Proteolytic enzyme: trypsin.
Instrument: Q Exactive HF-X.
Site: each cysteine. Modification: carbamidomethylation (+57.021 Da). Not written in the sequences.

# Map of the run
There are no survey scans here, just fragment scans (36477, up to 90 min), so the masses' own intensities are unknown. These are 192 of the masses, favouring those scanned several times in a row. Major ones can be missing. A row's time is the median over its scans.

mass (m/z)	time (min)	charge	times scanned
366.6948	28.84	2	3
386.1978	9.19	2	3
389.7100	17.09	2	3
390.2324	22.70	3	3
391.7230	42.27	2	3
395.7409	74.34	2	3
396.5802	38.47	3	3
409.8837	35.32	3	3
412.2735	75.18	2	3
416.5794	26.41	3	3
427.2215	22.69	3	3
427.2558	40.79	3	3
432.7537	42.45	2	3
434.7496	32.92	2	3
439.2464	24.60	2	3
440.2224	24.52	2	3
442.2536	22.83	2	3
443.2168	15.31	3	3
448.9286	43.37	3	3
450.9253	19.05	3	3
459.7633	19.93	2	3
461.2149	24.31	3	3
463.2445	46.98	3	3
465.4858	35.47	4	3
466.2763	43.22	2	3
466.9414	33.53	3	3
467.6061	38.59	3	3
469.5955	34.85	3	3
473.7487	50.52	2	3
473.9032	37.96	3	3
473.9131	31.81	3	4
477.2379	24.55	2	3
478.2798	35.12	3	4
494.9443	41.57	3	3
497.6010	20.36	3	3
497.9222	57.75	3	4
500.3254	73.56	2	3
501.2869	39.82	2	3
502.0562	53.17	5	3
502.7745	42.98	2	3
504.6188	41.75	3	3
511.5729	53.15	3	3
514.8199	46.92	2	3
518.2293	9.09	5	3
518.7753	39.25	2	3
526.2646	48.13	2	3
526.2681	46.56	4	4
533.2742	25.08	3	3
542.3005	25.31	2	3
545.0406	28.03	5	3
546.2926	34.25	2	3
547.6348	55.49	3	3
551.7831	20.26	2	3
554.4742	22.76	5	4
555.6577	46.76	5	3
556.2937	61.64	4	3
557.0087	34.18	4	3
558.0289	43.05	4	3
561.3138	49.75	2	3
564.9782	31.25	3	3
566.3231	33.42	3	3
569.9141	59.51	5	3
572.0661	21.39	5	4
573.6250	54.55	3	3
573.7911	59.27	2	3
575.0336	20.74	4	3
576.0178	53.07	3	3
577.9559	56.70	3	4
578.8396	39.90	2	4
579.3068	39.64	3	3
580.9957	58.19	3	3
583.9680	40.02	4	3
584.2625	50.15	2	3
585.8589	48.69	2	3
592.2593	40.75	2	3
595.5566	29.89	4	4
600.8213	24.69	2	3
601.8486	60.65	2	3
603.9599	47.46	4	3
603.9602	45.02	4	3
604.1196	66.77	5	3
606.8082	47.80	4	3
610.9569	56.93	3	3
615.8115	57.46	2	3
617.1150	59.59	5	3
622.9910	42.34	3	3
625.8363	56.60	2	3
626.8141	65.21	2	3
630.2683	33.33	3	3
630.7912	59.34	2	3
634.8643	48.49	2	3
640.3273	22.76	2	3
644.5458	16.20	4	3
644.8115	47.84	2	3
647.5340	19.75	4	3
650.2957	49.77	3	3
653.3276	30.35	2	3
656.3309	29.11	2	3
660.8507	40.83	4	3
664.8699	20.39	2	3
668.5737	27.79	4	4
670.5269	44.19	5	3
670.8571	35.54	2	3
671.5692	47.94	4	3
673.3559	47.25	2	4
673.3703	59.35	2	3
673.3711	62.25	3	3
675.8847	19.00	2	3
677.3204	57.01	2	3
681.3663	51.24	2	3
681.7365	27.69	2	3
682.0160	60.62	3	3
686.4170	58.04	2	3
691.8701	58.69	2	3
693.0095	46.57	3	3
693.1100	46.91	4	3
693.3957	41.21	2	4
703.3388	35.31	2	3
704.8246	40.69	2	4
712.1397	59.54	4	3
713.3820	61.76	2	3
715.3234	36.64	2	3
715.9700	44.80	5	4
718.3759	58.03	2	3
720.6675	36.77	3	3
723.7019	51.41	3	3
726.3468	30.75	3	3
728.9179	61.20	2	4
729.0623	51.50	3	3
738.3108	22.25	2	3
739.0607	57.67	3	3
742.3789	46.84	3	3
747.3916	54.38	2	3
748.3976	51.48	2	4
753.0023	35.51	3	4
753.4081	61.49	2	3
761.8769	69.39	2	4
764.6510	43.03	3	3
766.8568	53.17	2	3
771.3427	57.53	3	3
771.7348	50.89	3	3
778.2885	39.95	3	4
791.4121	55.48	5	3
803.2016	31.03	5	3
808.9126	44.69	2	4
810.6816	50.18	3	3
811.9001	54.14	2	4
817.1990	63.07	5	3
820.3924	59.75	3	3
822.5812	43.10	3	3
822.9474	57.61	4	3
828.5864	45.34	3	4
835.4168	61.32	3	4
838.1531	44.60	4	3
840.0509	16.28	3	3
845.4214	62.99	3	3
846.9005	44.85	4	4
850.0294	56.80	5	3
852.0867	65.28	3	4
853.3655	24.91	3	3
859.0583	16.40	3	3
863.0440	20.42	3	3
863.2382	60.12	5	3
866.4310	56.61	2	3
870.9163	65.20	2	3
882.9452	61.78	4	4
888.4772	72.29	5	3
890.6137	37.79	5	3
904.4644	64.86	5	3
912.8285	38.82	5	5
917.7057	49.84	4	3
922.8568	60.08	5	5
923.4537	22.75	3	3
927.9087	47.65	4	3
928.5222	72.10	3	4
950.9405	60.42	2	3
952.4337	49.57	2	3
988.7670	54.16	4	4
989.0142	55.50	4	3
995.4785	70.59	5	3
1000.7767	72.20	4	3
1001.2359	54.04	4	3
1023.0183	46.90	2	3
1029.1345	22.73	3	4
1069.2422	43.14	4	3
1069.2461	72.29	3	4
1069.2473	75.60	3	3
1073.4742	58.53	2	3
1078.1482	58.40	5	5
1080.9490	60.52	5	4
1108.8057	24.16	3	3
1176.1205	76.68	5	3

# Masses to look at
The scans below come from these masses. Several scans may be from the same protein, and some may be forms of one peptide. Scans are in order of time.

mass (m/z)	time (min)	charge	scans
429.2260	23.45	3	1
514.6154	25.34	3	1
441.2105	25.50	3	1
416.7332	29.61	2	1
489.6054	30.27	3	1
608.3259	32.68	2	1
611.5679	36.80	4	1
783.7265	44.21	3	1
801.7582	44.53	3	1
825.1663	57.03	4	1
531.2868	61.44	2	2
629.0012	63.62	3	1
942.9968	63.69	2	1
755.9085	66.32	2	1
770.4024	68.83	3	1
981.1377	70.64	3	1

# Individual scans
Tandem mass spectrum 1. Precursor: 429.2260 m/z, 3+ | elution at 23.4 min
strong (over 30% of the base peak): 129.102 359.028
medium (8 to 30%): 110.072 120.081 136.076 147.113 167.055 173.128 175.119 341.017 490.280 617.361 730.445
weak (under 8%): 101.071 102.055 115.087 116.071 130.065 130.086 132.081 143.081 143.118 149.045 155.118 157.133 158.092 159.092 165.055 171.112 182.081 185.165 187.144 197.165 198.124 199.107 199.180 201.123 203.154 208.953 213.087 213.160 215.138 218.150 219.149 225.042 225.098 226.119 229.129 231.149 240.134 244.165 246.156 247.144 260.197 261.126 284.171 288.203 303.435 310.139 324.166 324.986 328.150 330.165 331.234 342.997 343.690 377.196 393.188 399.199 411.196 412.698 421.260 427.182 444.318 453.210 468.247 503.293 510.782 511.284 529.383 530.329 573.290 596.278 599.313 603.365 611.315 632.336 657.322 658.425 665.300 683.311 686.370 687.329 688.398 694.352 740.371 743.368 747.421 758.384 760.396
Interpretation: HSVSQGSLLMAR
Posterior probability: 90%
Fragment ions: 175.119 y1; 246.156 y2; 377.196 y3; 490.280 y4; 603.365 y5; 747.421 y7; 225.098 b2; 324.166 b3; 411.196 b4; 596.278 b6; 683.311 b7; 158.092 y1-NH3; 229.129 y2-NH3; 393.188 b4-H2O; 261.126 b5-H2O 2+; 665.300 b7-H2O; 101.071 Imm-Q; 110.072 Imm-H

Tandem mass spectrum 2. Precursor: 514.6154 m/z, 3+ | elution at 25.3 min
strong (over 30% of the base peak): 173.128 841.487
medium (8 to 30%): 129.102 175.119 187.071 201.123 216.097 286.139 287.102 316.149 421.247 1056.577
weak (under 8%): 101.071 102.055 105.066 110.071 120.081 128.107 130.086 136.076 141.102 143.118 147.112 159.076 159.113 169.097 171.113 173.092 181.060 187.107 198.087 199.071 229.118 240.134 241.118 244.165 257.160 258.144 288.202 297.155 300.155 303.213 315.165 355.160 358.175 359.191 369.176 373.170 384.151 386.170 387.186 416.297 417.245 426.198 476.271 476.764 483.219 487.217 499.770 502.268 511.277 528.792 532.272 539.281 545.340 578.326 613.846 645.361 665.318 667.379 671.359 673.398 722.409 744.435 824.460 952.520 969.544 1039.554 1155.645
Interpretation: SLDAVSQPAQELKR
Posterior probability: 99%
Fragment ions: 175.119 y1; 303.213 y2; 416.297 y3; 545.340 y4; 673.398 y5; 744.435 y6; 841.487 y7; 421.247 y7 2+; 969.544 y8; 1056.577 y9; 528.792 y9 2+; 1155.645 y10; 578.326 y10 2+; 613.846 y11 2+; 671.359 y12 2+; 201.123 b2; 316.149 b3; 387.186 b4; 824.460 y7-NH3; 952.520 y8-NH3; 476.271 y8-H2O 2+; 476.764 y8-NH3 2+; 1039.554 y9-NH3; 369.176 b4-H2O; 173.128 a2; 359.191 a4; 141.102 PA-CO internal; 143.118 AV-CO internal; 159.076 DA-CO internal; 159.113 VS-CO internal; 169.097 PA internal; 171.113 AV internal; 187.071 DA internal; 187.107 VS internal; 198.087 SQ-H2O internal; 216.097 SQ internal; 229.118 LD internal; 240.134 AVS-H2O internal; 258.144 AVS internal; 286.139 DAV internal; 297.155 QPA internal; 300.155 LDA internal; 315.165 VSQ internal; 373.170 DAVS internal; 426.198 PAQE internal; 539.281 PAQEL internal; 667.379 PAQELK internal; 101.071 Imm-Q; 102.055 Imm-E

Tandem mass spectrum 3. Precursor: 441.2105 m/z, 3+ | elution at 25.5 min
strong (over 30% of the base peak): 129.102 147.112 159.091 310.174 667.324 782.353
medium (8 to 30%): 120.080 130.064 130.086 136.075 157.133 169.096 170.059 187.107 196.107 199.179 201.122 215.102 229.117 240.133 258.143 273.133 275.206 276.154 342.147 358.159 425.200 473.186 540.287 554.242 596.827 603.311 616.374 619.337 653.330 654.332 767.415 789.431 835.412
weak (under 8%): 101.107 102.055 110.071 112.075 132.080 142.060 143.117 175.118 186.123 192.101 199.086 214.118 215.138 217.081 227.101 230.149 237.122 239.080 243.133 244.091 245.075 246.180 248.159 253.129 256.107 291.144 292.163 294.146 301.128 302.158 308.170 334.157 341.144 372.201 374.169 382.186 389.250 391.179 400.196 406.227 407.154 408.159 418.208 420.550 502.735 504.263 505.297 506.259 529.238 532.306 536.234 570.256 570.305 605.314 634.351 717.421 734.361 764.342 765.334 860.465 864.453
Interpretation: NWWTDSGAEKK
Posterior probability: 99%
Fragment ions: 147.112 y1; 275.206 y2; 532.306 y5; 619.337 y6; 310.174 y6 2+; 734.361 y7; 835.412 y8; 418.208 y8 2+; 301.128 b2; 129.102 y1-H2O; 130.086 y1-NH3; 258.143 y5-NH3 2+; 502.735 y9-NH3 2+; 273.133 a2; 101.107 Imm-K; 102.055 Imm-E; 159.091 Imm-W

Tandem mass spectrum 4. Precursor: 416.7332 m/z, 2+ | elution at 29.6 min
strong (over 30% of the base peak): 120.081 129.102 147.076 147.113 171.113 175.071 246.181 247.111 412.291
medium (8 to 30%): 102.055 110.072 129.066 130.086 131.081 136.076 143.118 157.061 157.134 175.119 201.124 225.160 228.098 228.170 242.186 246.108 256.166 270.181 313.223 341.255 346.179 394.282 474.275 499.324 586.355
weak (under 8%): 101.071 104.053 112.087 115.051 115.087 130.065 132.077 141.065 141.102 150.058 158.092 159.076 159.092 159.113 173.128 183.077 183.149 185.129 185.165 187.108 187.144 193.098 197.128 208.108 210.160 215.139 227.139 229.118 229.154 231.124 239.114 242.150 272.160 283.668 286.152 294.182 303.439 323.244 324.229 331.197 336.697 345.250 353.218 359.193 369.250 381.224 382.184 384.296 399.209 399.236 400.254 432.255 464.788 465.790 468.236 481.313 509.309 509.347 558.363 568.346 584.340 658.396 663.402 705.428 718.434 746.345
Interpretation: SSAIKVPM
Posterior probability: 99%
Fragment ions: 150.058 y1; 247.111 y2; 346.179 y3; 474.275 y4; 294.182 y5 2+; 658.396 y6; 175.071 b2; 246.108 b3; 359.193 b4; 586.355 b6; 157.061 b2-H2O; 228.098 b3-H2O; 568.346 b6-H2O; 147.076 a2; 331.197 a4; 558.363 a6; 272.160 SAI internal; 313.223 AIK internal; 341.255 IKV internal; 400.254 SAIK internal; 412.291 AIKV internal; 104.053 Imm-M

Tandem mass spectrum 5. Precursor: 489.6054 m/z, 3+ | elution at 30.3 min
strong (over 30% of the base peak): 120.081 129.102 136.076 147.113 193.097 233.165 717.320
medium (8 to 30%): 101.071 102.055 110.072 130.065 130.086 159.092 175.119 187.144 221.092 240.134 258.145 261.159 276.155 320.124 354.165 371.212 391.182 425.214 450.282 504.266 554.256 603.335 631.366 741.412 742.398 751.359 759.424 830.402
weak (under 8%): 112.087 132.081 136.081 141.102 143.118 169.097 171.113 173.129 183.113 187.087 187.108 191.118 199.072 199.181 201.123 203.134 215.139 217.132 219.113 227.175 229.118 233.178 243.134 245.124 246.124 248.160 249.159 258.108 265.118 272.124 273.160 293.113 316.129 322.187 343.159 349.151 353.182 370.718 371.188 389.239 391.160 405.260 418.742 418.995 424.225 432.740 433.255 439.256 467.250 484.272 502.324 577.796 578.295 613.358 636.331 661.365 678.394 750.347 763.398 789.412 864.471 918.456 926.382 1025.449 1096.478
Interpretation: KALHVEWVIDEK
Posterior probability: 99%
Fragment ions: 147.113 y1; 276.155 y2; 391.182 y3; 504.266 y4; 603.335 y5; 789.412 y6; 918.456 y7; 577.796 y9 2+; 450.282 b4; 678.394 b6; 864.471 b7; 432.740 b7 2+; 129.102 y1-H2O; 130.086 y1-NH3; 258.145 y2-H2O; 187.087 y3-H2O 2+; 183.113 b2-NH3; 433.255 b4-NH3; 217.132 b4-NH3 2+; 661.365 b6-NH3; 424.225 b7-NH3 2+; 322.187 ALH internal; 102.055 Imm-E; 110.072 Imm-H; 159.092 Imm-W; 578.295 y9 2+ isotope

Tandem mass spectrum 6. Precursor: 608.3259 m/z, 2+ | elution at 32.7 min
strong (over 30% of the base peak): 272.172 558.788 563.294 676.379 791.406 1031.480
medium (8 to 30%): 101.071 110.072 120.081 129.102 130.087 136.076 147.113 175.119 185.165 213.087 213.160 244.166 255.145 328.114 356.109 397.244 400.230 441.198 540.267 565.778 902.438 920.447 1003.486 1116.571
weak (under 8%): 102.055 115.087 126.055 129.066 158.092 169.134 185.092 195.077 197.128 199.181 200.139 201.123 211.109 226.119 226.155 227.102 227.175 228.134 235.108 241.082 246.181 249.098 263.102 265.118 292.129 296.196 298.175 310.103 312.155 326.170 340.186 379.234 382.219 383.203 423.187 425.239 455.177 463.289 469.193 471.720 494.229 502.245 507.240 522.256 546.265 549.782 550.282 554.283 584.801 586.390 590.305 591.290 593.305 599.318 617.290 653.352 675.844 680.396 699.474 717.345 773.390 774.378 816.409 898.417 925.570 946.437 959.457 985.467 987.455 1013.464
Interpretation: VLT(-18.01)EDIYQPR
Posterior probability: 90%
Fragment ions: 175.119 y1; 272.172 y2; 400.230 y3; 563.294 y4; 676.379 y5; 791.406 y6; 920.447 y7; 1003.486 y8; 502.245 y8 2+; 1116.571 y9; 558.788 y9 2+; 213.160 b2; 296.196 b3; 425.239 b4; 540.267 b5; 653.352 b6; 816.409 b7; 158.092 y1-NH3; 255.145 y2-NH3; 382.219 y3-H2O; 383.203 y3-NH3; 546.265 y4-NH3; 773.390 y6-H2O; 774.378 y6-NH3; 902.438 y7-H2O; 985.467 y8-H2O; 549.782 y9-H2O 2+; 522.256 b5-H2O; 185.165 a2; 397.244 a4; 599.318 precursor-H2O 2+; 169.134 LT(-18.01)-CO internal; 185.092 T(-18.01)E-CO internal; 195.077 T(-18.01)E-H2O internal; 197.128 LT(-18.01) internal; 213.087 T(-18.01)E internal; 226.119 QP internal; 292.129 YQ internal; 310.103 T(-18.01)ED-H2O internal; 326.170 LT(-18.01)E internal; 328.114 T(-18.01)ED internal; 441.198 LT(-18.01)ED internal; 101.071 Imm-Q; 102.055 Imm-E; 136.076 Imm-Y; 550.282 y9-H2O 2+ isotope

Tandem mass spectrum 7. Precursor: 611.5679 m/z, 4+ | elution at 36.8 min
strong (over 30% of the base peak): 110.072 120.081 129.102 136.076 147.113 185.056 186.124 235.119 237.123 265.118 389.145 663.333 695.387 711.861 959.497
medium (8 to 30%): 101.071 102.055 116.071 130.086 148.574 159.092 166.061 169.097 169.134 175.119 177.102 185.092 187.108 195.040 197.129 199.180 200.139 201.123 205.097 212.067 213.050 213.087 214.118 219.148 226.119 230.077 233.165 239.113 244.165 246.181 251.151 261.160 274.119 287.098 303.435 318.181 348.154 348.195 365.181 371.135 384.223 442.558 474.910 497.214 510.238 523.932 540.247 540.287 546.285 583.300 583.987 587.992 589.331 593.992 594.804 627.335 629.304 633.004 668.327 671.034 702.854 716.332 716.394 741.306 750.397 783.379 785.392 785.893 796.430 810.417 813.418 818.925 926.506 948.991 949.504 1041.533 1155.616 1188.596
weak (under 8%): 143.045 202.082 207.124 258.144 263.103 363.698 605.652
Interpretation: DNGFLFIHTDKPVYTPHQSVK
Posterior probability: 99%
Fragment ions: 147.113 y1; 246.181 y2; 695.387 y6; 348.195 y6 2+; 796.430 y7; 959.497 y8; 1155.616 y10; 750.397 y13 2+; 818.925 y14 2+; 546.285 y14 3+; 583.987 y15 3+; 633.004 y16 3+; 230.077 b2; 287.098 b3; 129.102 y1-H2O; 130.086 y1-NH3; 1041.533 y9-NH3; 810.417 y14-NH3 2+; 212.067 b2-H2O; 213.050 b2-NH3; 202.082 a2; 318.181 GFL internal; 101.071 Imm-Q; 110.072 Imm-H; 120.081 Imm-F; 136.076 Imm-Y

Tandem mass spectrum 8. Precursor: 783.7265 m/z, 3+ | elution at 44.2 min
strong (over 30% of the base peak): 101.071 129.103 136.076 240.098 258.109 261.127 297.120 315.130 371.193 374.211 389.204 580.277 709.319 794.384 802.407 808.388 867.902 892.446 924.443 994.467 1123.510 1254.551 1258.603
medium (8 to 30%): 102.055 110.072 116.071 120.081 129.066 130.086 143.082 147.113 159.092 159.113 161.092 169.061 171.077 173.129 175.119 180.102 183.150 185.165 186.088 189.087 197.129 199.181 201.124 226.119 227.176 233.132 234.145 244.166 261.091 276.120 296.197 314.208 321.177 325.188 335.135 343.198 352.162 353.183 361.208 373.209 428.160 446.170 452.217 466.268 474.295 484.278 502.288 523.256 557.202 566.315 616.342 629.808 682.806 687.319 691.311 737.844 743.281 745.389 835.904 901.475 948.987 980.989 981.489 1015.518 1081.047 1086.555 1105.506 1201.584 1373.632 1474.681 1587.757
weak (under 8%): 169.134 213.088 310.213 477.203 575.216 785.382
Interpretation: STSIIIM(+15.99)LTDGDANVGESRPEK
Posterior probability: 99%
Fragment ions: 147.113 y1; 373.209 y3; 616.342 y5; 745.389 y6; 802.407 y7; 901.475 y8; 1015.518 y9; 1086.555 y10; 1201.584 y11; 1258.603 y12; 629.808 y12 2+; 1373.632 y13; 687.319 y13 2+; 1474.681 y14; 737.844 y14 2+; 1587.757 y15; 794.384 y15 2+; 867.902 y16 2+; 924.443 y17 2+; 980.989 y18 2+; 1081.047 y20 2+; 189.087 b2; 276.120 b3; 389.204 b4; 502.288 b5; 129.103 y1-H2O; 130.086 y1-NH3; 785.382 y7-NH3; 835.904 y16-CH4SO 2+; 892.446 y17-CH4SO 2+; 948.987 y18-CH4SO 2+; 171.077 b2-H2O; 258.109 b3-H2O; 371.193 b4-H2O; 484.278 b5-H2O; 161.092 a2; 361.208 a4; 474.295 a5; 296.197 SII-H2O internal; 314.208 SII internal; 374.211 IIM(+15.99) internal; 477.203 M(+15.99)LTD internal; 102.055 Imm-E; 981.489 y18 2+ isotope

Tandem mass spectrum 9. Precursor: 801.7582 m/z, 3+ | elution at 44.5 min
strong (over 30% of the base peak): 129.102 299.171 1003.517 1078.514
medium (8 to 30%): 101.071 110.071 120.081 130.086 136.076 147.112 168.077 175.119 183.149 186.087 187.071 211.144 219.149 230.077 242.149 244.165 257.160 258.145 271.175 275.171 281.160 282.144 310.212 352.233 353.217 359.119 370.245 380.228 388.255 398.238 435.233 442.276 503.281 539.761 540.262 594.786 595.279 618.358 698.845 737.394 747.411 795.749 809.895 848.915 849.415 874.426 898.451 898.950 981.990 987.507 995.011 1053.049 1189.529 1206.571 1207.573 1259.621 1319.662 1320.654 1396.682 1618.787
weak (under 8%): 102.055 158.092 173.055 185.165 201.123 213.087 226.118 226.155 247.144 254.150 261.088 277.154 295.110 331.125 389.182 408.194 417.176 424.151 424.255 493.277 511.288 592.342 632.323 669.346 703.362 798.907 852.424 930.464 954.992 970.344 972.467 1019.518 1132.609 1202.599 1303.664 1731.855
Interpretation: QGLVPLVNSVHGSQLGNAEDLQK
Posterior probability: 99%
Fragment ions: 147.112 y1; 275.171 y2; 388.255 y3; 503.281 y4; 632.323 y5; 703.362 y6; 874.426 y8; 987.507 y9; 1202.599 y11; 1259.621 y12; 1396.682 y13; 698.845 y13 2+; 848.915 y16 2+; 898.451 y17 2+; 954.992 y18 2+; 1003.517 y19 2+; 1053.049 y20 2+; 186.087 b2; 299.171 b3; 398.238 b4; 129.102 y1-H2O; 130.086 y1-NH3; 257.160 y2-H2O; 258.145 y2-NH3; 370.245 y3-H2O; 995.011 y19-NH3 2+; 168.077 b2-H2O; 281.160 b3-H2O; 282.144 b3-NH3; 380.228 b4-H2O; 101.071 a1; 158.092 a2; 271.175 a3; 795.749 precursor-H2O 3+; 183.149 PL-CO internal; 211.144 PL internal; 242.149 QL internal; 310.212 LVP internal; 424.255 PLVN internal; 511.288 PLVNS internal; 102.055 Imm-E; 110.071 Imm-H; 849.415 y16 2+ isotope; 898.950 y17 2+ isotope

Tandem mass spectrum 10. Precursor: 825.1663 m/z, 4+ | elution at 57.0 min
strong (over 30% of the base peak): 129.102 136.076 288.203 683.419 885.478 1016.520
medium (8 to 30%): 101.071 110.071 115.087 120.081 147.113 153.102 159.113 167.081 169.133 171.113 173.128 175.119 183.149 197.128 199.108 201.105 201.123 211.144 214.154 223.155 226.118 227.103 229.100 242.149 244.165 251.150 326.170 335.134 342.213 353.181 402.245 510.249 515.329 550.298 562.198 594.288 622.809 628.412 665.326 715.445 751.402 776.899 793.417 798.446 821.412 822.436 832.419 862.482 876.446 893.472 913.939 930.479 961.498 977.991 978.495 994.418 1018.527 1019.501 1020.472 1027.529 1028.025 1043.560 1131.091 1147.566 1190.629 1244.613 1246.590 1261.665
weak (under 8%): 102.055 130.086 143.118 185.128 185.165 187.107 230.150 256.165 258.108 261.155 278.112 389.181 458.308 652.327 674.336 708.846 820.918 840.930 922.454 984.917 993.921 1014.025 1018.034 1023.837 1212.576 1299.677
Interpretation: QLQESLSHNPELGLAQGSFAFIHKDFDIR
Posterior probability: 90%
Fragment ions: 175.119 y1; 288.203 y2; 550.298 y4; 665.326 y5; 793.417 y6; 930.479 y7; 1043.560 y8; 1190.629 y9; 1261.665 y10; 776.899 y13 2+; 840.930 y14 2+; 876.446 y15 2+; 961.498 y17 2+; 1018.034 y18 2+; 1131.091 y20 2+; 1019.501 y27 3+; 242.149 b2; 832.419 y14-NH3 2+; 353.181 b3-NH3; 1020.472 b9-NH3; 510.249 b9-H2O 2+; 708.846 b13-NH3 2+; 1244.613 b23-NH3 2+; 101.071 a1; 214.154 a2; 342.213 a3; 820.918 precursor-NH3 4+; 102.055 Imm-E; 110.071 Imm-H; 120.081 Imm-F

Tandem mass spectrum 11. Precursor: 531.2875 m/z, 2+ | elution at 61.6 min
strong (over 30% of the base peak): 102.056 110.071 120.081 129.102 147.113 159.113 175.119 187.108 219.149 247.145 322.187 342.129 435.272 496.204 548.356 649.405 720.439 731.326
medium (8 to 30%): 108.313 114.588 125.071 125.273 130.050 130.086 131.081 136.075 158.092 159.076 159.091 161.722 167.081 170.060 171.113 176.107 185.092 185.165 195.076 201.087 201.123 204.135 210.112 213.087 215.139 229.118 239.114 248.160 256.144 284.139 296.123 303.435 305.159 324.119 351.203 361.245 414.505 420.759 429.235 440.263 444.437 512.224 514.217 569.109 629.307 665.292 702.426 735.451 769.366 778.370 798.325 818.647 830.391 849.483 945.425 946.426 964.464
Interpretation: (-17.03)-QTEATLLFR
Posterior probability: 99%
Fragment ions: 175.119 y1; 322.187 y2; 435.272 y3; 548.356 y4; 649.405 y5; 720.439 y6; 849.483 y7; 213.087 b2; 342.129 b3; 514.217 b5; 158.092 y1-NH3; 305.159 y2-NH3; 702.426 y6-H2O; 195.076 b2-H2O; 324.119 b3-H2O; 496.204 b5-H2O; 185.092 a2; 102.056 Imm-E; 120.081 Imm-F

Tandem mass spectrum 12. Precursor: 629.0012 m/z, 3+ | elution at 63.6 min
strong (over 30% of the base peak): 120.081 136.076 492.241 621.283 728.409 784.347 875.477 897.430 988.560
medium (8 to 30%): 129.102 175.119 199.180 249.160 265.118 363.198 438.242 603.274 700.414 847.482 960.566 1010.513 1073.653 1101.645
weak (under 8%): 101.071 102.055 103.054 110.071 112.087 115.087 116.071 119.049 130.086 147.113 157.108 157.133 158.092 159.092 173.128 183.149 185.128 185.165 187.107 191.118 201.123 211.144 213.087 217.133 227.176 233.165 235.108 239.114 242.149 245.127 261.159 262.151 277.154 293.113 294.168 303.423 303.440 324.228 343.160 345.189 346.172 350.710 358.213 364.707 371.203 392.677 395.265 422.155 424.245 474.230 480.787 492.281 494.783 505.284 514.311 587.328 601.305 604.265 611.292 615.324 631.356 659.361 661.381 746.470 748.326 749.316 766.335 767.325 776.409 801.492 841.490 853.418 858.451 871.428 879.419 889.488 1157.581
Interpretation: VDRPFLFIIYEETSR
Posterior probability: 99%
Fragment ions: 175.119 y1; 262.151 y2; 363.198 y3; 492.241 y4; 621.283 y5; 784.347 y6; 392.677 y6 2+; 897.430 y7; 1010.513 y8; 1157.581 y9; 371.203 b3; 615.324 b5; 728.409 b6; 364.707 b6 2+; 875.477 b7; 438.242 b7 2+; 988.560 b8; 494.783 b8 2+; 1101.645 b9; 157.108 y1-H2O; 158.092 y1-NH3; 245.127 y2-NH3; 345.189 y3-H2O; 346.172 y3-NH3; 474.230 y4-H2O; 603.274 y5-H2O; 766.335 y6-H2O; 767.325 y6-NH3; 879.419 y7-H2O; 858.451 b7-NH3; 187.107 a2; 587.328 a5; 700.414 a6; 847.482 a7; 960.566 a8; 1073.653 a9; 199.180 II-CO internal; 227.176 II internal; 233.165 FL-CO internal; 249.160 IY-CO internal; 261.159 FL internal; 265.118 YE-CO internal; 277.154 IY internal; 293.113 YE internal; 358.213 PFL internal; 422.155 YEE internal; 505.284 PFLF internal; 514.311 RPFL internal; 102.055 Imm-E; 112.087 Imm-R-NH3; 120.081 Imm-F; 136.076 Imm-Y

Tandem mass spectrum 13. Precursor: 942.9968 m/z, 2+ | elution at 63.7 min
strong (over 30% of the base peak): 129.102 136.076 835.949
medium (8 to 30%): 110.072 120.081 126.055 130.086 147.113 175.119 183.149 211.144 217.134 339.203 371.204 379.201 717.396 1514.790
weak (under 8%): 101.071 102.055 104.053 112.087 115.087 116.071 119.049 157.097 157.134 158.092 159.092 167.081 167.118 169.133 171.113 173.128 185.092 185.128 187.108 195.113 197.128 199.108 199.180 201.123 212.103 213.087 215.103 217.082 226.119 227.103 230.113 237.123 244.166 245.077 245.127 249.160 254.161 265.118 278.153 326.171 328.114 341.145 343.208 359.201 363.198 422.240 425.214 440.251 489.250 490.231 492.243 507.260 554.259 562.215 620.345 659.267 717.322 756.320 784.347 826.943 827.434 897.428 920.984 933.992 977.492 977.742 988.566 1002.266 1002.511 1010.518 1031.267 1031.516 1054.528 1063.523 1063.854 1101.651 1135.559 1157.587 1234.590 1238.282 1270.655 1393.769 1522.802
Same neutral mass as scan 12, in a different charge state and at about the same time. Recurring here: that scan's b9, y1, y3, y4, y6, y7, y8 and y9.
Interpretation: VDRPFLFIIYEETSR
Posterior probability: 99%
Fragment ions: 175.119 y1; 363.198 y3; 492.243 y4; 784.347 y6; 897.428 y7; 1010.518 y8; 1157.587 y9; 1270.655 y10; 1514.790 y12; 835.949 y13 2+; 215.103 b2; 371.204 b3; 988.566 b8; 1101.651 b9; 1393.769 b11; 1522.802 b12; 158.092 y1-NH3; 245.127 y2-NH3; 826.943 y13-H2O 2+; 827.434 y13-NH3 2+; 187.108 a2; 343.208 a3; 933.992 precursor-H2O 2+; 254.161 RP internal; 102.055 Imm-E; 112.087 Imm-R-NH3; 120.081 Imm-F; 136.076 Imm-Y

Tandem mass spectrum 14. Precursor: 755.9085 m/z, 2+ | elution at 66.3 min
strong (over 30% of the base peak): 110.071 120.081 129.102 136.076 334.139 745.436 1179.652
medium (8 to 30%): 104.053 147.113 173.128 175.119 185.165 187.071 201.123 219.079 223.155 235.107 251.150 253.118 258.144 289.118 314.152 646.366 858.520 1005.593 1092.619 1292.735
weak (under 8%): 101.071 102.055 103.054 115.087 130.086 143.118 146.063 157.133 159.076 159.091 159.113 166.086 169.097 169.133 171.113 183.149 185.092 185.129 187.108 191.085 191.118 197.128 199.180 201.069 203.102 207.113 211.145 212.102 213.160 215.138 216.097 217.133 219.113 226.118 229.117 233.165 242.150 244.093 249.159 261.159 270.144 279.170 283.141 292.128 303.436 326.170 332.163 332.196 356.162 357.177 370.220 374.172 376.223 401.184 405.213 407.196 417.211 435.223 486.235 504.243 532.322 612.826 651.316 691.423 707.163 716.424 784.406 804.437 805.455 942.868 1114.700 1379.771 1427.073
Interpretation: MSLSSFIVNRPFL
Posterior probability: 99%
Fragment ions: 279.170 y2; 376.223 y3; 532.322 y4; 646.366 y5; 745.436 y6; 858.520 y7; 1005.593 y8; 1092.619 y9; 1179.652 y10; 1292.735 y11; 1379.771 y12; 219.079 b2; 332.163 b3; 261.159 y2-H2O; 201.069 b2-H2O; 314.152 b3-H2O; 401.184 b4-H2O; 191.085 a2; 370.220 VNR internal; 435.223 LSSF internal; 104.053 Imm-M; 120.081 Imm-F

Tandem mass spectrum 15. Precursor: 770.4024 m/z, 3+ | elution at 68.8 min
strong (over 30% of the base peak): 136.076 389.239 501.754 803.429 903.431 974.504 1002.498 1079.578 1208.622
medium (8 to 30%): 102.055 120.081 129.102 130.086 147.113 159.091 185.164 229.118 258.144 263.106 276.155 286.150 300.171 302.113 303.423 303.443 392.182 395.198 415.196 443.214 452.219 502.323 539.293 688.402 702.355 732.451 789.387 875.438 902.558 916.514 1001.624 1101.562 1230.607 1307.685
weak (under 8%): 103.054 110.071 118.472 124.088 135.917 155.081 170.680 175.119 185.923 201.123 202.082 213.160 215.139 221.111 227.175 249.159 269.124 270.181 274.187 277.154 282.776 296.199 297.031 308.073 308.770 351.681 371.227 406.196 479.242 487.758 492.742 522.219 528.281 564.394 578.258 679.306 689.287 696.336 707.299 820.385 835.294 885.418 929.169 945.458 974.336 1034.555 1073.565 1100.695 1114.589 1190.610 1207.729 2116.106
Interpretation: ERPGVYSNVVEYLDWILEK
Posterior probability: 99%
Fragment ions: 147.113 y1; 276.155 y2; 389.239 y3; 502.323 y4; 688.402 y5; 803.429 y6; 916.514 y7; 1079.578 y8; 1208.622 y9; 1307.685 y10; 286.150 b2; 539.293 b5; 702.355 b6; 351.681 b6 2+; 789.387 b7; 395.198 b7 2+; 903.431 b8; 452.219 b8 2+; 1002.498 b9; 501.754 b9 2+; 1101.562 b10; 1230.607 b11; 129.102 y1-H2O; 130.086 y1-NH3; 258.144 y2-H2O; 371.227 y3-H2O; 1190.610 y9-H2O; 269.124 b2-NH3; 885.418 b8-H2O; 443.214 b8-H2O 2+; 102.055 a1; 875.438 a8; 974.504 a9; 155.081 PG internal; 201.123 VE-CO internal; 202.082 SN internal; 227.175 IL internal; 229.118 VE internal; 249.159 YL-CO internal; 277.154 YL internal; 300.171 WI internal; 302.113 DW internal; 392.182 VEY internal; 406.196 EYL internal; 415.196 LDW internal; 528.281 LDWI internal; 578.258 YLDW internal; 136.076 Imm-Y; 159.091 Imm-W

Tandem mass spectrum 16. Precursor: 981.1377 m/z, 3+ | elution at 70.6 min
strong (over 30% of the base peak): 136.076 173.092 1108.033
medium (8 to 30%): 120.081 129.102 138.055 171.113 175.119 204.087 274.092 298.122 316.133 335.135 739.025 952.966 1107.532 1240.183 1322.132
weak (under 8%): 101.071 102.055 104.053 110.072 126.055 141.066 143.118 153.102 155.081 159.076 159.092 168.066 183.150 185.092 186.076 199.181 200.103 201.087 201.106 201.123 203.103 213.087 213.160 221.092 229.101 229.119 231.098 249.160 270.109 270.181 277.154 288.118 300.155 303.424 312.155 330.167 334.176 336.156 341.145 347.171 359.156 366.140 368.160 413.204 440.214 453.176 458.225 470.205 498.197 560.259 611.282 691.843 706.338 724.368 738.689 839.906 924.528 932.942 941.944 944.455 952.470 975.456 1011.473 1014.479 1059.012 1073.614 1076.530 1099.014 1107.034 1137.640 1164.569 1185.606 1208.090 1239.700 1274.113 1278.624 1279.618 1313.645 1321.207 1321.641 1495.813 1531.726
Interpretation: LDTTETEKGPIQSMFFGYLLYGNYPG
Posterior probability: 90%
Fragment ions: 173.092 y2; 336.156 y3; 1076.530 y19 2+; 229.119 b2; 330.167 b3; 560.259 b5; 975.456 b9; 1185.606 b11; 1313.645 b12; 1531.726 b14; 839.906 b15 2+; 941.944 b17 2+; 155.081 y2-H2O; 312.155 b3-H2O; 413.204 b4-H2O; 691.843 b13-H2O 2+; 932.942 b17-H2O 2+; 1014.479 b18-H2O 2+; 201.123 a2; 334.176 GYL internal; 335.135 YGN internal; 368.160 FGY internal; 498.197 YGNY internal; 101.071 Imm-Q; 102.055 Imm-E; 104.053 Imm-M; 120.081 Imm-F; 136.076 Imm-Y

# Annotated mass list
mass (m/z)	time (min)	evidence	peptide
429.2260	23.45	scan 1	HSVSQGSLLMAR
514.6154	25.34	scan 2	SLDAVSQPAQELKR
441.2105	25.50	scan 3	NWWTDSGAEKK
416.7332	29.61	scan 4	SSAIKVPM
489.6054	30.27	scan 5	KALHVEWVIDEK
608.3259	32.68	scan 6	VLT(-18.01)EDIYQPR
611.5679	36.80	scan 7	DNGFLFIHTDKPVYTPHQSVK
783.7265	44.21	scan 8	STSIIIM(+15.99)LTDGDANVGESRPEK
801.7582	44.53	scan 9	QGLVPLVNSVHGSQLGNAEDLQK
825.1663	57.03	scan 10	QLQESLSHNPELGLAQGSFAFIHKDFDIR
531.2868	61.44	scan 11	(-17.03)-QTEATLLFR
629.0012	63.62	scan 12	VDRPFLFIIYEETSR
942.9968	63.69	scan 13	VDRPFLFIIYEETSR
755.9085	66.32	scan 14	MSLSSFIVNRPFL
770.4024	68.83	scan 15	ERPGVYSNVVEYLDWILEK
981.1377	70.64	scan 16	LDTTETEKGPIQSMFFGYLLYGNYPG